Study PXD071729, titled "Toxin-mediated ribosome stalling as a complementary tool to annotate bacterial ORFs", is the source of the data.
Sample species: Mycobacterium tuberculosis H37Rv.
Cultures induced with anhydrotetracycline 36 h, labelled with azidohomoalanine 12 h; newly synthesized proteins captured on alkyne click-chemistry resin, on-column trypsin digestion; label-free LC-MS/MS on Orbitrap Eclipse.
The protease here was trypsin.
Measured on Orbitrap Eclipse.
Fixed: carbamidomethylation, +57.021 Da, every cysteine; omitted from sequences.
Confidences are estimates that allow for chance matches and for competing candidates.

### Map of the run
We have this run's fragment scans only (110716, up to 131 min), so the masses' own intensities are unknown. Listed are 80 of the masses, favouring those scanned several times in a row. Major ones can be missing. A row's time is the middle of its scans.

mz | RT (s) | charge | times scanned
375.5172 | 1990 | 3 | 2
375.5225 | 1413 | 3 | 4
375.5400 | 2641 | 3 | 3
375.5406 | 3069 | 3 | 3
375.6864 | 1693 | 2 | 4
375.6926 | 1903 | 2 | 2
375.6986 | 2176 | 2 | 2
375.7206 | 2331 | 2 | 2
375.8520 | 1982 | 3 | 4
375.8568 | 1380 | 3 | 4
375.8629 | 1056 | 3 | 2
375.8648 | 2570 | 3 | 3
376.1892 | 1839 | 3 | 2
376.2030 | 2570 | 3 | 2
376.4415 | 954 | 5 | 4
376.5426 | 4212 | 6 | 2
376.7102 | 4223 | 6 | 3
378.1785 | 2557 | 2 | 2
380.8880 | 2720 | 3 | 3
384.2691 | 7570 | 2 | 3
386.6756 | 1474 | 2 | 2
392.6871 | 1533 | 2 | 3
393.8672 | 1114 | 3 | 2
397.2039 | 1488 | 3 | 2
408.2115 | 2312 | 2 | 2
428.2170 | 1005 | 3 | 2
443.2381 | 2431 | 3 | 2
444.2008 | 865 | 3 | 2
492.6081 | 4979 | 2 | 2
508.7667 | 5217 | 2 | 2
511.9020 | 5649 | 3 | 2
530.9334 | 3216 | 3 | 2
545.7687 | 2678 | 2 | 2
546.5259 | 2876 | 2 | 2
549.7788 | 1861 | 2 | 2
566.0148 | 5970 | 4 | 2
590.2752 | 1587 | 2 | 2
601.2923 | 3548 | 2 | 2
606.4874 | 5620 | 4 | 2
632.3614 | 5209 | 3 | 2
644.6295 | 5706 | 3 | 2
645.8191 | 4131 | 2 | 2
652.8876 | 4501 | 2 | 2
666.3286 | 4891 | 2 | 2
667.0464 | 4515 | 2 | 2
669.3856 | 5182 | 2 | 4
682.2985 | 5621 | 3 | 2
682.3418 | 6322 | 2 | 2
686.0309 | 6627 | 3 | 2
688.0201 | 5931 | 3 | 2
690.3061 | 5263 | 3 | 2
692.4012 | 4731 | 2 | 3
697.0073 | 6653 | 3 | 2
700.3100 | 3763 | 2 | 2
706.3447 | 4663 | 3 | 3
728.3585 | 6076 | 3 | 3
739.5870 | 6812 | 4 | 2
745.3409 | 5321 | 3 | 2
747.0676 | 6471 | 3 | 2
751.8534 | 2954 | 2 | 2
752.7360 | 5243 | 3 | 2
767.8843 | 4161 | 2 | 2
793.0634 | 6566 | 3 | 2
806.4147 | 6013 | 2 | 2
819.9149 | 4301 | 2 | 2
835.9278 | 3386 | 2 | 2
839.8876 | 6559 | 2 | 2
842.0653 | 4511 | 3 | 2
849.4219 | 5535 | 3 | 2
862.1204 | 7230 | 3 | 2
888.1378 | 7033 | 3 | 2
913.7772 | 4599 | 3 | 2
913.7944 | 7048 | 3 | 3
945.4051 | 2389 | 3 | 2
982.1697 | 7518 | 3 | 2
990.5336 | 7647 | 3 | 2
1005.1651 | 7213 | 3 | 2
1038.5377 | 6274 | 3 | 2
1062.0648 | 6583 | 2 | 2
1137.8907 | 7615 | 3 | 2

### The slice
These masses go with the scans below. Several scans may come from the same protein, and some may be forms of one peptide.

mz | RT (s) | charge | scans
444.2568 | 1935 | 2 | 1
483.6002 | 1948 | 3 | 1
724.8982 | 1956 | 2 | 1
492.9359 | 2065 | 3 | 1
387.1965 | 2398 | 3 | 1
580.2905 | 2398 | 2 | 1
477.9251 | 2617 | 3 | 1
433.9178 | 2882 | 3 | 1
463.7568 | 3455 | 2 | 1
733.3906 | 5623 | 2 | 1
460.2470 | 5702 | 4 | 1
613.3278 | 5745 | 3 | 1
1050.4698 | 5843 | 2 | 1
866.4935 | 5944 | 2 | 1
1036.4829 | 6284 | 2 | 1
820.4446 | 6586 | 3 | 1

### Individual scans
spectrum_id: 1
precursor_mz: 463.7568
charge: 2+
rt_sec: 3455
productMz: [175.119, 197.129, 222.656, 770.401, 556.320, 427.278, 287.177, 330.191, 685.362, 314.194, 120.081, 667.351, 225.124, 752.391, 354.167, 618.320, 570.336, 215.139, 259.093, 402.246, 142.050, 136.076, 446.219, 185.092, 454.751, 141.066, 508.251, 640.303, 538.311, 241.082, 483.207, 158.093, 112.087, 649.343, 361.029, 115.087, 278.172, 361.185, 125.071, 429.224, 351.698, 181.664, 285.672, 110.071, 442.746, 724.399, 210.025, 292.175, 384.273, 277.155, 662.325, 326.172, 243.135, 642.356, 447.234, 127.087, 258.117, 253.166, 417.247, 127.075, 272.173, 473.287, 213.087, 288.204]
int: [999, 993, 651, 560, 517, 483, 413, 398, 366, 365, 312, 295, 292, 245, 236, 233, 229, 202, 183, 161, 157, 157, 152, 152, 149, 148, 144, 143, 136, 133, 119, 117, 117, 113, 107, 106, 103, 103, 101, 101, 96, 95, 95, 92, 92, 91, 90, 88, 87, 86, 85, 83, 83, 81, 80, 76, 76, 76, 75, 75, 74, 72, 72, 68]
Proposed sequence: (pyro)-QLEELRR 85%; alternatively other 15%
Source protein: Ketol-acid reductoisomerase (NADP(+)) (ilvC, P9WKJ7)
Peaks accounted for: [(112.087, "imm. R-NH3"), (158.093, "y(1)-NH3"), (175.119, "y(1)"), (197.129, "a(2)"), (215.139, "internal-LE-CO"), (225.124, "b(2)"), (241.082, "internal-EE-H2O"), (243.135, "internal-LE"), (259.093, "internal-EE"), (278.172, "y(4)-H2O^2+"), (287.177, "y(4)^2+"), (314.194, "y(2)-NH3"), (326.172, "a(3)"), (351.698, "y(5)^2+"), (354.167, "b(3)"), (427.278, "y(3)-NH3"), (454.751, "precursor-H2O^2+"), (483.207, "b(4)"), (556.320, "y(4)-NH3"), (685.362, "y(5)-NH3"), (724.399, "a(6)"), (752.391, "b(6)")]

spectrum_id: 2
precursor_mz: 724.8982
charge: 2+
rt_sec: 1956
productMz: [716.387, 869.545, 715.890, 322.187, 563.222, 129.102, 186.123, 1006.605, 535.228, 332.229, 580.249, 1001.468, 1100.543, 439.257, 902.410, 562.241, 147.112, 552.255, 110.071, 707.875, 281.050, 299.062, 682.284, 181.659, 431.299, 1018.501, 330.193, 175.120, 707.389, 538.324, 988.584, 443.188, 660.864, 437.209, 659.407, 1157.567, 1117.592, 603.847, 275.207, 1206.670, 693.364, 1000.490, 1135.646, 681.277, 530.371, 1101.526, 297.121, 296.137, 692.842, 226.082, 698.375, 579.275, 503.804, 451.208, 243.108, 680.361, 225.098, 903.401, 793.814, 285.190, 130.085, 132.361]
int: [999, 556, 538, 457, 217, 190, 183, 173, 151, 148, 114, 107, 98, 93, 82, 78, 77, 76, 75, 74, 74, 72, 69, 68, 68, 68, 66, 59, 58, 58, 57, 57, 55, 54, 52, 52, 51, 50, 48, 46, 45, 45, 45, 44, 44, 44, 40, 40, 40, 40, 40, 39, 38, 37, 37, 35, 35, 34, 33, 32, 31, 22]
Proposed sequence: QNAEHPIEVVGKK 99%
Source protein: Ketol-acid reductoisomerase (NADP(+)) (ilvC, P9WKJ7)
Peaks accounted for: [(110.071, "imm. H"), (129.102, "y(1)-H2O"), (130.085, "y(1)-NH3"), (147.112, "y(1)"), (186.123, "internal-GK"), (225.098, "b(2)-H2O"), (226.082, "b(2)-NH3"), (243.108, "b(2)"), (275.207, "y(2)"), (285.190, "internal-VGK"), (296.137, "b(3)-H2O"), (297.121, "b(3)-NH3"), (332.229, "y(3)"), (431.299, "y(4)"), (439.257, "internal-PIEV"), (443.188, "b(4)"), (451.208, "b(8)-H2O^2+"), (503.804, "y(9)^2+"), (530.371, "y(5)"), (538.324, "internal-PIEVV"), (552.255, "a(5)"), (562.241, "b(5)-H2O"), (563.222, "b(5)-NH3"), (579.275, "b(11)-NH3^2+"), (580.249, "b(5)"), (603.847, "y(11)^2+"), (659.407, "y(6)"), (660.864, "y(12)^2+"), (715.890, "precursor-H2O^2+"), (716.387, "precursor-NH3^2+"), (869.545, "y(8)"), (902.410, "b(8)-NH3"), (988.584, "y(9)-H2O"), (1000.490, "b(9)-H2O"), (1001.468, "b(9)-NH3"), (1006.605, "y(9)"), (1018.501, "b(9)"), (1100.543, "b(10)-NH3"), (1135.646, "y(10)"), (1157.567, "b(11)-NH3"), (1206.670, "y(11)")]

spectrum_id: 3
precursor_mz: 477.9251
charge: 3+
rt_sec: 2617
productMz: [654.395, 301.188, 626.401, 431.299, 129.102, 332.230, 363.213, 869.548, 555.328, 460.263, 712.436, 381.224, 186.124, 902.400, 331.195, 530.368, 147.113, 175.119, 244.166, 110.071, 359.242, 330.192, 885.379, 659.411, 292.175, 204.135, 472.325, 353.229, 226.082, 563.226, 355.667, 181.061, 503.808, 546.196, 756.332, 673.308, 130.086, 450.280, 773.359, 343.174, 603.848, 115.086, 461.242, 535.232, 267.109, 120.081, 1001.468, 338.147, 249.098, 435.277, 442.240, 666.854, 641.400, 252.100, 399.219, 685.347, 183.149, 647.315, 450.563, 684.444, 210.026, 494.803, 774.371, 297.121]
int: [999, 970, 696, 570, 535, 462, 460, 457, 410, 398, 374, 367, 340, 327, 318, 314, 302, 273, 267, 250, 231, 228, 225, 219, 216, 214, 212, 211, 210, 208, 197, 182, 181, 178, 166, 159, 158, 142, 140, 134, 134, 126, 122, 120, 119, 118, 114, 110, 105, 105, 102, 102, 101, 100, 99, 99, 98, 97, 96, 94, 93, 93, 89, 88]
Relative to scan 2, the neutral mass is about 17.03 Da lighter. The peaks in common include scan 2's y(1), y(3), y(4), y(5), y(6), y(8), y(9)^2+ and y(11)^2+. Shifted by that mass: scan 2's b(2) to 226.082, b(5) to 563.226, b(9) to 1001.468.
Proposed sequence: (pyro)-QNAEHPIEVVGKK 98%
Source protein: Ketol-acid reductoisomerase (NADP(+)) (ilvC, P9WKJ7)
Peaks accounted for: [(110.071, "imm. H"), (129.102, "y(1)-H2O"), (130.086, "y(1)-NH3"), (147.113, "y(1)"), (226.082, "b(2)"), (297.121, "b(3)"), (332.230, "y(3)"), (338.147, "internal-AEH"), (431.299, "y(4)"), (435.277, "y(8)^2+"), (494.803, "y(9)-H2O^2+"), (503.808, "y(9)^2+"), (530.368, "y(5)"), (546.196, "b(5)-NH3"), (563.226, "b(5)"), (603.848, "y(11)^2+"), (641.400, "y(6)-H2O"), (659.411, "y(6)"), (756.332, "b(7)-NH3"), (773.359, "b(7)"), (869.548, "y(8)"), (885.379, "b(8)-NH3"), (902.400, "b(8)"), (1001.468, "b(9)")]
Probable second peptide in the scan: RGDLLVPGK (2+), giving y(2) 204.135, y(3) 301.188, b(4) 442.240, b(5) 555.328, b(6) 654.395

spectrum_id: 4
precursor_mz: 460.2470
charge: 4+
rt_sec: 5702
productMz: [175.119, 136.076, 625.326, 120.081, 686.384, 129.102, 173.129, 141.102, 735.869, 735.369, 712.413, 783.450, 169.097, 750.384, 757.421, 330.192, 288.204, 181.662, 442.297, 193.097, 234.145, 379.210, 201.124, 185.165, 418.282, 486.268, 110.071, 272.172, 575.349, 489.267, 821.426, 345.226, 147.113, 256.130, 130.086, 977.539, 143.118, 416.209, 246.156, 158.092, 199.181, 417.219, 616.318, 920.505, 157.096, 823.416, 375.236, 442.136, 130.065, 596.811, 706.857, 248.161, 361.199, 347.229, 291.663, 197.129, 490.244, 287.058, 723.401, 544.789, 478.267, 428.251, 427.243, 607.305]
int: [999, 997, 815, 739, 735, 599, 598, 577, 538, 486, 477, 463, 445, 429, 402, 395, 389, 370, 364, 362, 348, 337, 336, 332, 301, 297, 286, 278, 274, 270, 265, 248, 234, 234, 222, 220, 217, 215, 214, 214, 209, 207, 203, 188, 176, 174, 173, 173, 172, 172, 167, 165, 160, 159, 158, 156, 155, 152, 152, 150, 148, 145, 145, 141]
Proposed sequence: VGVIGYGSQGHAHSLSLR 99%
Source protein: Ketol-acid reductoisomerase (NADP(+)) (ilvC, P9WKJ7)
Peaks accounted for: [(110.071, "imm. H"), (129.102, "a(2)"), (136.076, "imm. Y"), (157.096, "b(2)"), (158.092, "y(1)-NH3"), (175.119, "y(1)"), (288.204, "y(2)"), (375.236, "y(3)"), (417.219, "y(12)^3+"), (489.267, "y(9)^2+"), (544.789, "y(10)-NH3^2+"), (575.349, "y(5)"), (596.811, "y(11)^2+"), (616.318, "y(12)-H2O^2+"), (625.326, "y(12)^2+"), (706.857, "y(13)^2+"), (712.413, "y(6)"), (735.369, "y(14)^2+"), (735.869, "y(14)^2+ isotope"), (783.450, "y(7)"), (920.505, "y(8)"), (977.539, "y(9)")]

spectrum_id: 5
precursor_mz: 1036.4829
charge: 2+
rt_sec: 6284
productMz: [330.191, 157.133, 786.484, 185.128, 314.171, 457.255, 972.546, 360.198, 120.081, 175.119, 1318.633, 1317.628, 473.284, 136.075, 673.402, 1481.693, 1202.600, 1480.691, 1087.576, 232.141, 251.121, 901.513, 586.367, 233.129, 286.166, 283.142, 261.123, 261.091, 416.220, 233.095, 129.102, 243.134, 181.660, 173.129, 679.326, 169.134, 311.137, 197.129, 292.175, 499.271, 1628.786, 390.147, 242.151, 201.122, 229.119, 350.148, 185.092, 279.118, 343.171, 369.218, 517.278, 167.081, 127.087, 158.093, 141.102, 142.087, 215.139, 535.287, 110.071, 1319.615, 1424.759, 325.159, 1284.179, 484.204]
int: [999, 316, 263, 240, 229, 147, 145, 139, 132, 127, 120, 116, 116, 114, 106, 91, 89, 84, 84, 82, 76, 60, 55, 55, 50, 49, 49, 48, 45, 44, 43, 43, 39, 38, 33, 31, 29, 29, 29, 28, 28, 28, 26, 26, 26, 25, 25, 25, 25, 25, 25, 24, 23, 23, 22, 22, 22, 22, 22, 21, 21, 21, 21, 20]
Proposed sequence: ALEMFYDDDADLSIIQGR 99%
Source protein: Ketol-acid reductoisomerase (NADP(+)) (ilvC, P9WKJ7)
Peaks accounted for: [(120.081, "imm. F"), (136.075, "imm. Y"), (157.133, "a(2)"), (158.093, "y(1)-NH3"), (173.129, "internal-LS-CO"), (175.119, "y(1)"), (185.128, "b(2)"), (201.122, "internal-LS"), (215.139, "internal-LE-CO"), (229.119, "internal-DL"), (232.141, "y(2)"), (233.095, "internal-EM-CO"), (242.151, "internal-IQ"), (243.134, "internal-LE"), (251.121, "internal-MF-CO"), (261.091, "internal-EM"), (279.118, "internal-MF"), (283.142, "internal-FY-CO"), (311.137, "internal-FY"), (314.171, "b(3)"), (343.171, "y(3)-NH3"), (360.198, "y(3)"), (473.284, "y(4)"), (535.287, "y(10)-H2O^2+"), (586.367, "y(5)"), (673.402, "y(6)"), (786.484, "y(7)"), (901.513, "y(8)"), (972.546, "y(9)"), (1087.576, "y(10)"), (1202.600, "y(11)"), (1317.628, "y(12)"), (1318.633, "y(12) isotope"), (1480.691, "y(13)"), (1481.693, "y(13) isotope")]

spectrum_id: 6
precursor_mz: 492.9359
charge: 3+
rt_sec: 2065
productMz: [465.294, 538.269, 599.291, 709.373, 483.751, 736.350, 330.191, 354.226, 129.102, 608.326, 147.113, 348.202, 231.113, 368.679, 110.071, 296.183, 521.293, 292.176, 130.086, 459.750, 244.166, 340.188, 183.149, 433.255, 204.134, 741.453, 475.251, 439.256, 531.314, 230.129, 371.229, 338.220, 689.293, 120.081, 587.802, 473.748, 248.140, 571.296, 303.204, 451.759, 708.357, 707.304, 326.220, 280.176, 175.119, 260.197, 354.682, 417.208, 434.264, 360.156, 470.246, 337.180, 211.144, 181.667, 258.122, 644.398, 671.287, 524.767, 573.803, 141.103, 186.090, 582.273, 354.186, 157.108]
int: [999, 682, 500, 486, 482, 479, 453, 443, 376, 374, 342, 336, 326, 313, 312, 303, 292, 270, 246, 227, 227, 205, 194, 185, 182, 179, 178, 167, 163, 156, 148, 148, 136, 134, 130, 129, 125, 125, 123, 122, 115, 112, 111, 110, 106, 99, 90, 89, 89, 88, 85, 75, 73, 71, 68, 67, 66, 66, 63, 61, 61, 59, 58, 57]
Proposed sequence: RQNAEHPIEVVGK 99%
Source protein: Ketol-acid reductoisomerase (NADP(+)) (ilvC, P9WKJ7)
Peaks accounted for: [(110.071, "imm. H"), (129.102, "y(1)-H2O"), (130.086, "y(1)-NH3"), (147.113, "y(1)"), (204.134, "y(2)"), (303.204, "y(3)"), (340.188, "internal-PIE"), (348.202, "internal-HPI"), (368.679, "b(6)^2+"), (371.229, "y(7)^2+"), (417.208, "b(7)^2+"), (439.256, "internal-PIEV"), (470.246, "b(4)"), (473.748, "b(8)^2+"), (531.314, "y(5)"), (538.269, "b(9)^2+"), (571.296, "a(5)"), (587.802, "b(10)^2+"), (599.291, "b(5)"), (644.398, "y(6)"), (708.357, "a(6)"), (736.350, "b(6)"), (741.453, "y(7)")]
Probable second peptide in the scan: QFTSSSSIK (2+), giving y(2) 260.197, y(4) 434.264, y(5) 521.293, y(6) 608.326, y(7) 709.373

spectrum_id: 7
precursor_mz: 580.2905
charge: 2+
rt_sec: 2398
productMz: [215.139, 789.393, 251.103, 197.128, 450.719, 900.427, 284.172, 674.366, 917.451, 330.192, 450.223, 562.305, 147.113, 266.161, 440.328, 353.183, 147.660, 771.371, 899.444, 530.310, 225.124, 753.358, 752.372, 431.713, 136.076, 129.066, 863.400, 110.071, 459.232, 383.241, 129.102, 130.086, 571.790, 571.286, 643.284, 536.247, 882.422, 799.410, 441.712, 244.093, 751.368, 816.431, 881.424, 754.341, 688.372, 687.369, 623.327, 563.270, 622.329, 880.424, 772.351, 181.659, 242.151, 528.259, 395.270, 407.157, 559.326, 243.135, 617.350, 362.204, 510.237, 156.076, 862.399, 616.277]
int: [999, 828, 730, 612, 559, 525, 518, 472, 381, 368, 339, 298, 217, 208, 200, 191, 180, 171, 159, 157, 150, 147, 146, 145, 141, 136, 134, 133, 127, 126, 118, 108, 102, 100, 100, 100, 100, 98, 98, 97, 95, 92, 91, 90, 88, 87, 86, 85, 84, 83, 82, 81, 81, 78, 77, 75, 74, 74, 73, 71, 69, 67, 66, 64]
Proposed sequence: EIQDGSFVHK 99%
Source protein: Ketol-acid reductoisomerase (NADP(+)) (ilvC, P9WKJ7)
Peaks accounted for: [(110.071, "imm. H"), (129.102, "y(1)-H2O"), (130.086, "y(1)-NH3"), (147.113, "y(1)"), (215.139, "a(2)"), (225.124, "b(2)-H2O"), (242.151, "internal-IQ"), (243.135, "b(2)"), (244.093, "internal-QD"), (266.161, "y(2)-H2O"), (284.172, "y(2)"), (353.183, "b(3)-H2O"), (383.241, "y(3)"), (450.223, "y(8)-H2O^2+"), (450.719, "y(8)-NH3^2+"), (459.232, "y(8)^2+"), (530.310, "y(4)"), (571.286, "precursor-H2O^2+"), (571.790, "precursor-H2O^2+ isotope"), (617.350, "y(5)"), (674.366, "y(6)"), (789.393, "y(7)"), (899.444, "y(8)-H2O"), (900.427, "y(8)-NH3"), (917.451, "y(8)")]
Probable second peptide in the scan: DYQELM(ox)NTK (2+), giving y(3) 362.204, b(3) 407.157, y(5) 622.329, y(6) 751.368

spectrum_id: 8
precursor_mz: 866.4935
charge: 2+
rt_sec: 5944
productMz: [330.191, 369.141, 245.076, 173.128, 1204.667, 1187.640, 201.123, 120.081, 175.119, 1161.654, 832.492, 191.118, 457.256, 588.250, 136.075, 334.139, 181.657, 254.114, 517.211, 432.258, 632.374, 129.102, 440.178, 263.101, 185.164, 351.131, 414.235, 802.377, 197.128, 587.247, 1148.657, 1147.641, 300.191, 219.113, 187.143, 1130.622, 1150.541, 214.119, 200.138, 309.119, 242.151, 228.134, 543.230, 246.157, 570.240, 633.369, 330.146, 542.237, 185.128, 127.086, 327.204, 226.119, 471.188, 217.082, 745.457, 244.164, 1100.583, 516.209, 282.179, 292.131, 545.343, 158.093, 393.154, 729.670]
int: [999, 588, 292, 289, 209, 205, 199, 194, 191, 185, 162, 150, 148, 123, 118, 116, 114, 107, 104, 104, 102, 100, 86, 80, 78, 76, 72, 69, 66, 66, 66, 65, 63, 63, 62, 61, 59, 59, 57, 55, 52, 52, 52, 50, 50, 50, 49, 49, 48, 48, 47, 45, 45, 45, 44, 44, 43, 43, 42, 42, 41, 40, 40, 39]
Proposed sequence: unassigned

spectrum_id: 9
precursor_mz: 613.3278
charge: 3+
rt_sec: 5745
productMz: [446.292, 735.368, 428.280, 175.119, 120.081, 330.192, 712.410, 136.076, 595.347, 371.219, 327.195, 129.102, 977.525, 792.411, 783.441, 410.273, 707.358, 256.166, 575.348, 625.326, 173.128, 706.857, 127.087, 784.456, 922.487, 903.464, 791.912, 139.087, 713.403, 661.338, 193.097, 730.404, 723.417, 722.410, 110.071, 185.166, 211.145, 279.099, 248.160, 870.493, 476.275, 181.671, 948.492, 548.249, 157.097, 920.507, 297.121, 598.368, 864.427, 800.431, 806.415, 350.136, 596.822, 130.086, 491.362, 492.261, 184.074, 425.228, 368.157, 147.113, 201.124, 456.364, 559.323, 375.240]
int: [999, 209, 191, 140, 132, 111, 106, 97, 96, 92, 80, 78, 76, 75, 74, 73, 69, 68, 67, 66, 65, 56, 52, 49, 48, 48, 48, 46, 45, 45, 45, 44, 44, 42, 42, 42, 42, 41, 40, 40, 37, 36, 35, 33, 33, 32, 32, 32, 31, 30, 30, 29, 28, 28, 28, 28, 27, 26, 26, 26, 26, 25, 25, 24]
Same neutral mass as scan 4, at another charge. Shared peaks include that scan's y(6), y(7), y(8), y(9), y(11)^2+, y(12)^2+, y(13)^2+ and y(14)^2+.
Proposed sequence: VGVIGYGSQGHAHSLSLR 99%
Source protein: Ketol-acid reductoisomerase (NADP(+)) (ilvC, P9WKJ7)
Peaks accounted for: [(110.071, "imm. H"), (129.102, "a(2)"), (136.076, "imm. Y"), (139.087, "b(2)-H2O"), (157.097, "b(2)"), (175.119, "y(1)"), (256.166, "b(3)"), (375.240, "y(3)"), (575.348, "y(5)"), (596.822, "y(11)^2+"), (625.326, "y(12)^2+"), (706.857, "y(13)^2+"), (707.358, "y(13)^2+ isotope"), (712.410, "y(6)"), (735.368, "y(14)^2+"), (783.441, "y(7)"), (791.912, "y(15)^2+"), (792.411, "y(15)^2+ isotope"), (903.464, "y(8)-NH3"), (920.507, "y(8)"), (977.525, "y(9)")]

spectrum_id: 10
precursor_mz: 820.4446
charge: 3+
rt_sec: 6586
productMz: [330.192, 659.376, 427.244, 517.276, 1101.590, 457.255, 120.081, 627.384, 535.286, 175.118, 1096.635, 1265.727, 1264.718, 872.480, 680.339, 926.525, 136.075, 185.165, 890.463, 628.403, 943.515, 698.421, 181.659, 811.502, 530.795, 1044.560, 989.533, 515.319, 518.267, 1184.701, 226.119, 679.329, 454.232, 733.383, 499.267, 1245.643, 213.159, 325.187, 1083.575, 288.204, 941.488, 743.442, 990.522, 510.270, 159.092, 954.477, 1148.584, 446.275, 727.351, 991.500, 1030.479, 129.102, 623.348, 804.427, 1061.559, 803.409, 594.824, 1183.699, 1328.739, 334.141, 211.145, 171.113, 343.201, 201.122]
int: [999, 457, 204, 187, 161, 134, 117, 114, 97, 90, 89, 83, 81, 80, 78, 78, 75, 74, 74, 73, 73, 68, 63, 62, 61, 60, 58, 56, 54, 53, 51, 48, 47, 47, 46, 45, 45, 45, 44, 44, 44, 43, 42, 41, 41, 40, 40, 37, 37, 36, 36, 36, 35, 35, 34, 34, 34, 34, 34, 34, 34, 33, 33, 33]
Proposed sequence: IGSAHDVPLVAAGGLGTAEDVAAVLR 99%
Source protein: Probable nitronate monooxygenase (Rv2781c, I6X5C5)
Peaks accounted for: [(171.113, "b(2)"), (175.118, "y(1)"), (288.204, "y(2)"), (530.795, "b(11)^2+"), (594.824, "b(13)^2+"), (628.403, "y(6)"), (680.339, "b(7)"), (743.442, "y(7)"), (872.480, "y(8)"), (890.463, "b(9)"), (943.515, "y(9)"), (989.533, "b(10)"), (1044.560, "y(10)"), (1083.575, "y(11)-H2O"), (1101.590, "y(11)"), (1245.643, "b(14)"), (1328.739, "y(14)")]

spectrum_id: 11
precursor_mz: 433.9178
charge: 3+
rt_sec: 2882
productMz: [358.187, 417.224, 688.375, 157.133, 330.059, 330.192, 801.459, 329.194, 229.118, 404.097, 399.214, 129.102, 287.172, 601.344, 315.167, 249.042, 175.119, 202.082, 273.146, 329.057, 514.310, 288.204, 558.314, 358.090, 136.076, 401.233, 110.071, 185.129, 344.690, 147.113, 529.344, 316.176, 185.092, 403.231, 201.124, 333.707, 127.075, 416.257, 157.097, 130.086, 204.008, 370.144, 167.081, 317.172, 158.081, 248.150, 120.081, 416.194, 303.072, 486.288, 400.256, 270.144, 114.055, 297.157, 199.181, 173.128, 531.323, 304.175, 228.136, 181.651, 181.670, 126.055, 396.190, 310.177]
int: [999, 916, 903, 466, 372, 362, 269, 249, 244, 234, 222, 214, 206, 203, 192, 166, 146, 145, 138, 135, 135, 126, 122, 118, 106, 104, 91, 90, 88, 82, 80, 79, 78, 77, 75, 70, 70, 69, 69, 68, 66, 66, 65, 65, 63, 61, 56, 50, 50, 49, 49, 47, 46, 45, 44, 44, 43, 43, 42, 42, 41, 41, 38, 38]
Proposed sequence: ALSGGLISSGKPGR 99%
Source protein: Probable lipase LipE (lipE, P72041)
Peaks accounted for: [(157.133, "a(2)"), (175.119, "y(1)"), (185.129, "b(2)"), (202.082, "internal-SGG"), (228.136, "internal-GGL"), (315.167, "internal-LSGG"), (329.194, "y(3)"), (344.690, "y(7)^2+"), (401.233, "y(8)^2+"), (514.310, "y(5)"), (558.314, "y(12)^2+"), (601.344, "y(6)"), (688.375, "y(7)"), (801.459, "y(8)")]

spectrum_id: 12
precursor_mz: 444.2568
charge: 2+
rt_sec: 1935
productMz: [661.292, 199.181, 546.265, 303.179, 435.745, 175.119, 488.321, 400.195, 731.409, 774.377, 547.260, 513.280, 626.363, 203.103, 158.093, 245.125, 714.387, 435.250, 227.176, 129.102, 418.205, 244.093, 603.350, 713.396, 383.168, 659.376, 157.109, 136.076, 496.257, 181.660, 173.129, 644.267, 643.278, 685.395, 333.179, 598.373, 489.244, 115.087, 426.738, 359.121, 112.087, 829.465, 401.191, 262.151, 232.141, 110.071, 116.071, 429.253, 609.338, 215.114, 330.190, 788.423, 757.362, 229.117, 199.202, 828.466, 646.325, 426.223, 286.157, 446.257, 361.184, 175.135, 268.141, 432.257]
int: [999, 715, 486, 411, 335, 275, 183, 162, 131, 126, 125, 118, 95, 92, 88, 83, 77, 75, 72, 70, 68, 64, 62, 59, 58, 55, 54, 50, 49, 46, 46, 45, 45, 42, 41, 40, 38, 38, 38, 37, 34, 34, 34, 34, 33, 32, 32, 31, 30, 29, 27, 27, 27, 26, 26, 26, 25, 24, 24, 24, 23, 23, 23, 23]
Proposed sequence: VGLK(carb)QGSR 30%; alternatively (carb)-VGLKQGSR 5%; alternatively other 65%
The site of the modification is ambiguous.
Source protein: Ketol-acid reductoisomerase (NADP(+)) (ilvC, P9WKJ7), if the peptide is right
Fragments explained for the first candidate: [(112.087, "imm. R-NH3"), (129.102, "a(2)"), (157.109, "y(1)-H2O"), (158.093, "y(1)-NH3"), (175.119, "y(1)"), (215.114, "y(4)-H2O^2+"), (245.125, "y(2)-NH3"), (262.151, "y(2)"), (435.250, "precursor-H2O^2+"), (435.745, "precursor-NH3^2+"), (609.338, "b(6)-NH3"), (626.363, "b(6)"), (685.395, "a(7)"), (713.396, "b(7)"), (714.387, "y(6)-NH3")]

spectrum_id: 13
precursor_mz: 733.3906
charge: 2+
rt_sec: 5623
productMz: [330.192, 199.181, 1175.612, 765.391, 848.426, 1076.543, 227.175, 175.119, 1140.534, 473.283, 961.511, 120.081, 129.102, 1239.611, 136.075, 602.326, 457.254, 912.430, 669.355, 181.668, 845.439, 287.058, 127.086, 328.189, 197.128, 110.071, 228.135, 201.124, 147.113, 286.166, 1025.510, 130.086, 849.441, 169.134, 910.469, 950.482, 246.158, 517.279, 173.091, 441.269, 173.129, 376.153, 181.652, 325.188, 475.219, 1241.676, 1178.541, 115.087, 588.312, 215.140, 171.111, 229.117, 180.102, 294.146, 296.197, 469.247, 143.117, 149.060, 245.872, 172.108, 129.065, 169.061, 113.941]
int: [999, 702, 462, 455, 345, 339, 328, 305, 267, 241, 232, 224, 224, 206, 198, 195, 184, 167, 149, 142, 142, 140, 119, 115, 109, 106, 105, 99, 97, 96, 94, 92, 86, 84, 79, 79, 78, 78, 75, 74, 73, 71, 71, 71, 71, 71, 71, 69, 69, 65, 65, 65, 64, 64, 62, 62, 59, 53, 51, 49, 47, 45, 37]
Proposed sequence: LIVDLM(ox)YEGGLAR 99%
Source protein: Ketol-acid reductoisomerase (NADP(+)) (ilvC, P9WKJ7)
Peaks accounted for: [(136.075, "imm. Y"), (175.119, "y(1)"), (199.181, "a(2)"), (227.175, "b(2)"), (228.135, "internal-GGL"), (246.158, "y(2)"), (328.189, "internal-IVD"), (376.153, "internal-DLM(ox)"), (441.269, "b(4)"), (473.283, "y(5)"), (475.219, "internal-VDLM(ox)"), (602.326, "y(6)"), (765.391, "y(7)"), (848.426, "y(8)-CH4SO"), (912.430, "y(8)"), (961.511, "y(9)-CH4SO"), (1025.510, "y(9)"), (1076.543, "y(10)-CH4SO"), (1140.534, "y(10)"), (1175.612, "y(11)-CH4SO"), (1239.611, "y(11)")]

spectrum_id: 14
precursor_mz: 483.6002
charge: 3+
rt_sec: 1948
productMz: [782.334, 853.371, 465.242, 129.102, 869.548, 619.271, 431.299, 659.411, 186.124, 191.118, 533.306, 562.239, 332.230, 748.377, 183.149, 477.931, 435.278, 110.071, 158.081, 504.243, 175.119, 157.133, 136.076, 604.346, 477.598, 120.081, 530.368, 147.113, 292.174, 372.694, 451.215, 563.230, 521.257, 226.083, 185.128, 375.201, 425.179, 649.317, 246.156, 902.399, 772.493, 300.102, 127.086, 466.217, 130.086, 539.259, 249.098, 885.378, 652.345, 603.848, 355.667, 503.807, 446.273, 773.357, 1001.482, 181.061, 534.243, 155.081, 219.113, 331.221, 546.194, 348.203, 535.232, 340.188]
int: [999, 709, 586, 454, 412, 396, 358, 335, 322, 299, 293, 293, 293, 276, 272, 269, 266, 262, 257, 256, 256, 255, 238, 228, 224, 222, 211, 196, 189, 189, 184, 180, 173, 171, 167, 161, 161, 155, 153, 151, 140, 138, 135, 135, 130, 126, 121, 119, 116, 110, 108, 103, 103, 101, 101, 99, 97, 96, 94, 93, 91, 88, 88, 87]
Same neutral mass as scan 2, at another charge and at about the same time. The peaks in common include scan 2's y(1), y(3), y(4), y(5), y(6), y(8), y(9)^2+ and y(11)^2+.
Proposed sequence: QNAEHPIEVVGKK 99%
Source protein: Ketol-acid reductoisomerase (NADP(+)) (ilvC, P9WKJ7)
Peaks accounted for: [(110.071, "imm. H"), (129.102, "y(1)-H2O"), (130.086, "y(1)-NH3"), (147.113, "y(1)"), (226.083, "b(2)-NH3"), (332.230, "y(3)"), (340.188, "internal-PIE"), (348.203, "internal-HPI"), (425.179, "b(4)-H2O"), (431.299, "y(4)"), (435.278, "y(8)^2+"), (451.215, "b(8)-H2O^2+"), (477.598, "precursor-H2O^3+"), (477.931, "precursor-NH3^3+"), (503.807, "y(9)^2+"), (530.368, "y(5)"), (562.239, "b(5)-H2O"), (603.848, "y(11)^2+"), (659.411, "y(6)"), (772.493, "y(7)"), (773.357, "b(7)-NH3"), (869.548, "y(8)"), (902.399, "b(8)-NH3")]

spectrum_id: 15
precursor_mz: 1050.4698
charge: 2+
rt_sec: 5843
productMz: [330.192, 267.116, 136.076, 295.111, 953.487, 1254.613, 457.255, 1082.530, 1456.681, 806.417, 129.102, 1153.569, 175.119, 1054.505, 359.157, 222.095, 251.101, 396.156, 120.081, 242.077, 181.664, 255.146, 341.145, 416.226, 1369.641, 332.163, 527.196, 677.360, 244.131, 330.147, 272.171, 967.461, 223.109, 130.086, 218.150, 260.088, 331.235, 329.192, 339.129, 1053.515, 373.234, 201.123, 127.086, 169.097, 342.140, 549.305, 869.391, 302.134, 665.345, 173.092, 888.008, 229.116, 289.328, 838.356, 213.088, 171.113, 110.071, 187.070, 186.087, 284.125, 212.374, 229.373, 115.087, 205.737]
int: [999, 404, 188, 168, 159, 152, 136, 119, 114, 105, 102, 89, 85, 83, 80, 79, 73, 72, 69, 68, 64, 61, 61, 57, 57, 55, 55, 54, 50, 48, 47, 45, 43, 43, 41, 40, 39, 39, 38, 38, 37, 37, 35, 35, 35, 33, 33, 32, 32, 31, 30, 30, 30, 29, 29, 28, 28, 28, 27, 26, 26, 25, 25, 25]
Proposed sequence: MYYSVSDTAEFGGYLSGPR 99%
Source protein: Ketol-acid reductoisomerase (NADP(+)) (ilvC, P9WKJ7)
Peaks accounted for: [(120.081, "imm. F"), (136.076, "imm. Y"), (175.119, "y(1)"), (255.146, "y(2)-NH3"), (267.116, "a(2)"), (272.171, "y(2)"), (295.111, "b(2)"), (329.192, "y(3)"), (416.226, "y(4)"), (527.196, "b(4)-H2O"), (806.417, "y(8)"), (953.487, "y(9)"), (1082.530, "y(10)"), (1153.569, "y(11)"), (1254.613, "y(12)"), (1369.641, "y(13)"), (1456.681, "y(14)")]
Probable second peptide in the scan: VDSGVETGSVIGGQFDSMLAK (2+), giving y(2) 218.150, b(3) 302.134, y(3) 331.235, b(4) 359.157, y(5) 549.305

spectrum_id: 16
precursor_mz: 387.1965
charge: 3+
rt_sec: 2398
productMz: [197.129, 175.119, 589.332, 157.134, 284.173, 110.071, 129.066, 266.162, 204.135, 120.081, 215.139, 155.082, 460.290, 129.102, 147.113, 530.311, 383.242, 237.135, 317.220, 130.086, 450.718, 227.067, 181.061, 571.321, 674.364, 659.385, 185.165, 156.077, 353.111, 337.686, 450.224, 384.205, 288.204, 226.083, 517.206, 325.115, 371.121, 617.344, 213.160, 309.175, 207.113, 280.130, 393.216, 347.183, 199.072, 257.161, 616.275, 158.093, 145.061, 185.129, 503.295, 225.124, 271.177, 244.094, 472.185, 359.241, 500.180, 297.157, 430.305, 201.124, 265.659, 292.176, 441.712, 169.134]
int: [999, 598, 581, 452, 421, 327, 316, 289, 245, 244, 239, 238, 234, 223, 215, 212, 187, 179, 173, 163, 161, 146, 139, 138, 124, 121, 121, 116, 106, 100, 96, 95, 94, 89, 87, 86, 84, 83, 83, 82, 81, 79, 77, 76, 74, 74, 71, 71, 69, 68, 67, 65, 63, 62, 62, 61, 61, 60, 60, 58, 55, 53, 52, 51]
The same neutral mass as scan 7, in a different charge state and at about the same time. Shared peaks include that scan's y(1), y(2), y(3), y(4), y(5) and y(6).
Proposed sequence: EIQDGSFVHK 99%
Source protein: Ketol-acid reductoisomerase (NADP(+)) (ilvC, P9WKJ7)
Peaks accounted for: [(110.071, "imm. H"), (120.081, "imm. F"), (129.102, "y(1)-H2O"), (130.086, "y(1)-NH3"), (147.113, "y(1)"), (215.139, "a(2)"), (225.124, "b(2)-H2O"), (265.659, "y(4)^2+"), (266.162, "y(2)-H2O"), (284.173, "y(2)"), (309.175, "y(5)^2+"), (337.686, "y(6)^2+"), (383.242, "y(3)"), (384.205, "internal-FVH"), (450.224, "y(8)-H2O^2+"), (450.718, "y(8)-NH3^2+"), (530.311, "y(4)"), (617.344, "y(5)"), (674.364, "y(6)")]

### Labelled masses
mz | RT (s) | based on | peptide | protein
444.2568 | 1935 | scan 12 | VGLK(carb)QGSR (only a guess) | ilvC, if the peptide is right
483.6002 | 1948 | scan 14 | QNAEHPIEVVGKK | ilvC
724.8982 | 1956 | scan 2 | QNAEHPIEVVGKK | ilvC
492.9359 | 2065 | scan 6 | RQNAEHPIEVVGK | ilvC
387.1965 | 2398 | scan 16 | EIQDGSFVHK | ilvC
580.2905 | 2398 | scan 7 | EIQDGSFVHK | ilvC
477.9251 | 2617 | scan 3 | (pyro)-QNAEHPIEVVGKK | ilvC
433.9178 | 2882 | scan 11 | ALSGGLISSGKPGR | lipE
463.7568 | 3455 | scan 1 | (pyro)-QLEELRR | ilvC
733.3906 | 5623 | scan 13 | LIVDLM(ox)YEGGLAR | ilvC
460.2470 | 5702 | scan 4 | VGVIGYGSQGHAHSLSLR | ilvC
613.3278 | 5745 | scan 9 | VGVIGYGSQGHAHSLSLR | ilvC
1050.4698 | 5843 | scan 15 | MYYSVSDTAEFGGYLSGPR | ilvC
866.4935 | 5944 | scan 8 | unassigned | -
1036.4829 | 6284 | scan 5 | ALEMFYDDDADLSIIQGR | ilvC
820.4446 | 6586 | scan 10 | IGSAHDVPLVAAGGLGTAEDVAAVLR | Probable nitronate monooxygenase (I6X5C5)

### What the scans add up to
- Scans 1, 2, 3, 4, 5, 6, 7, 9, 13, 14, 15 and 16: 8 peptides of Ketol-acid reductoisomerase (NADP(+)) (ilvC, P9WKJ7). These scans cover residues 2-19, 21-38, 235-266, 282-291 and 302-321 of its 337 residues. Scan 12 may belong here too.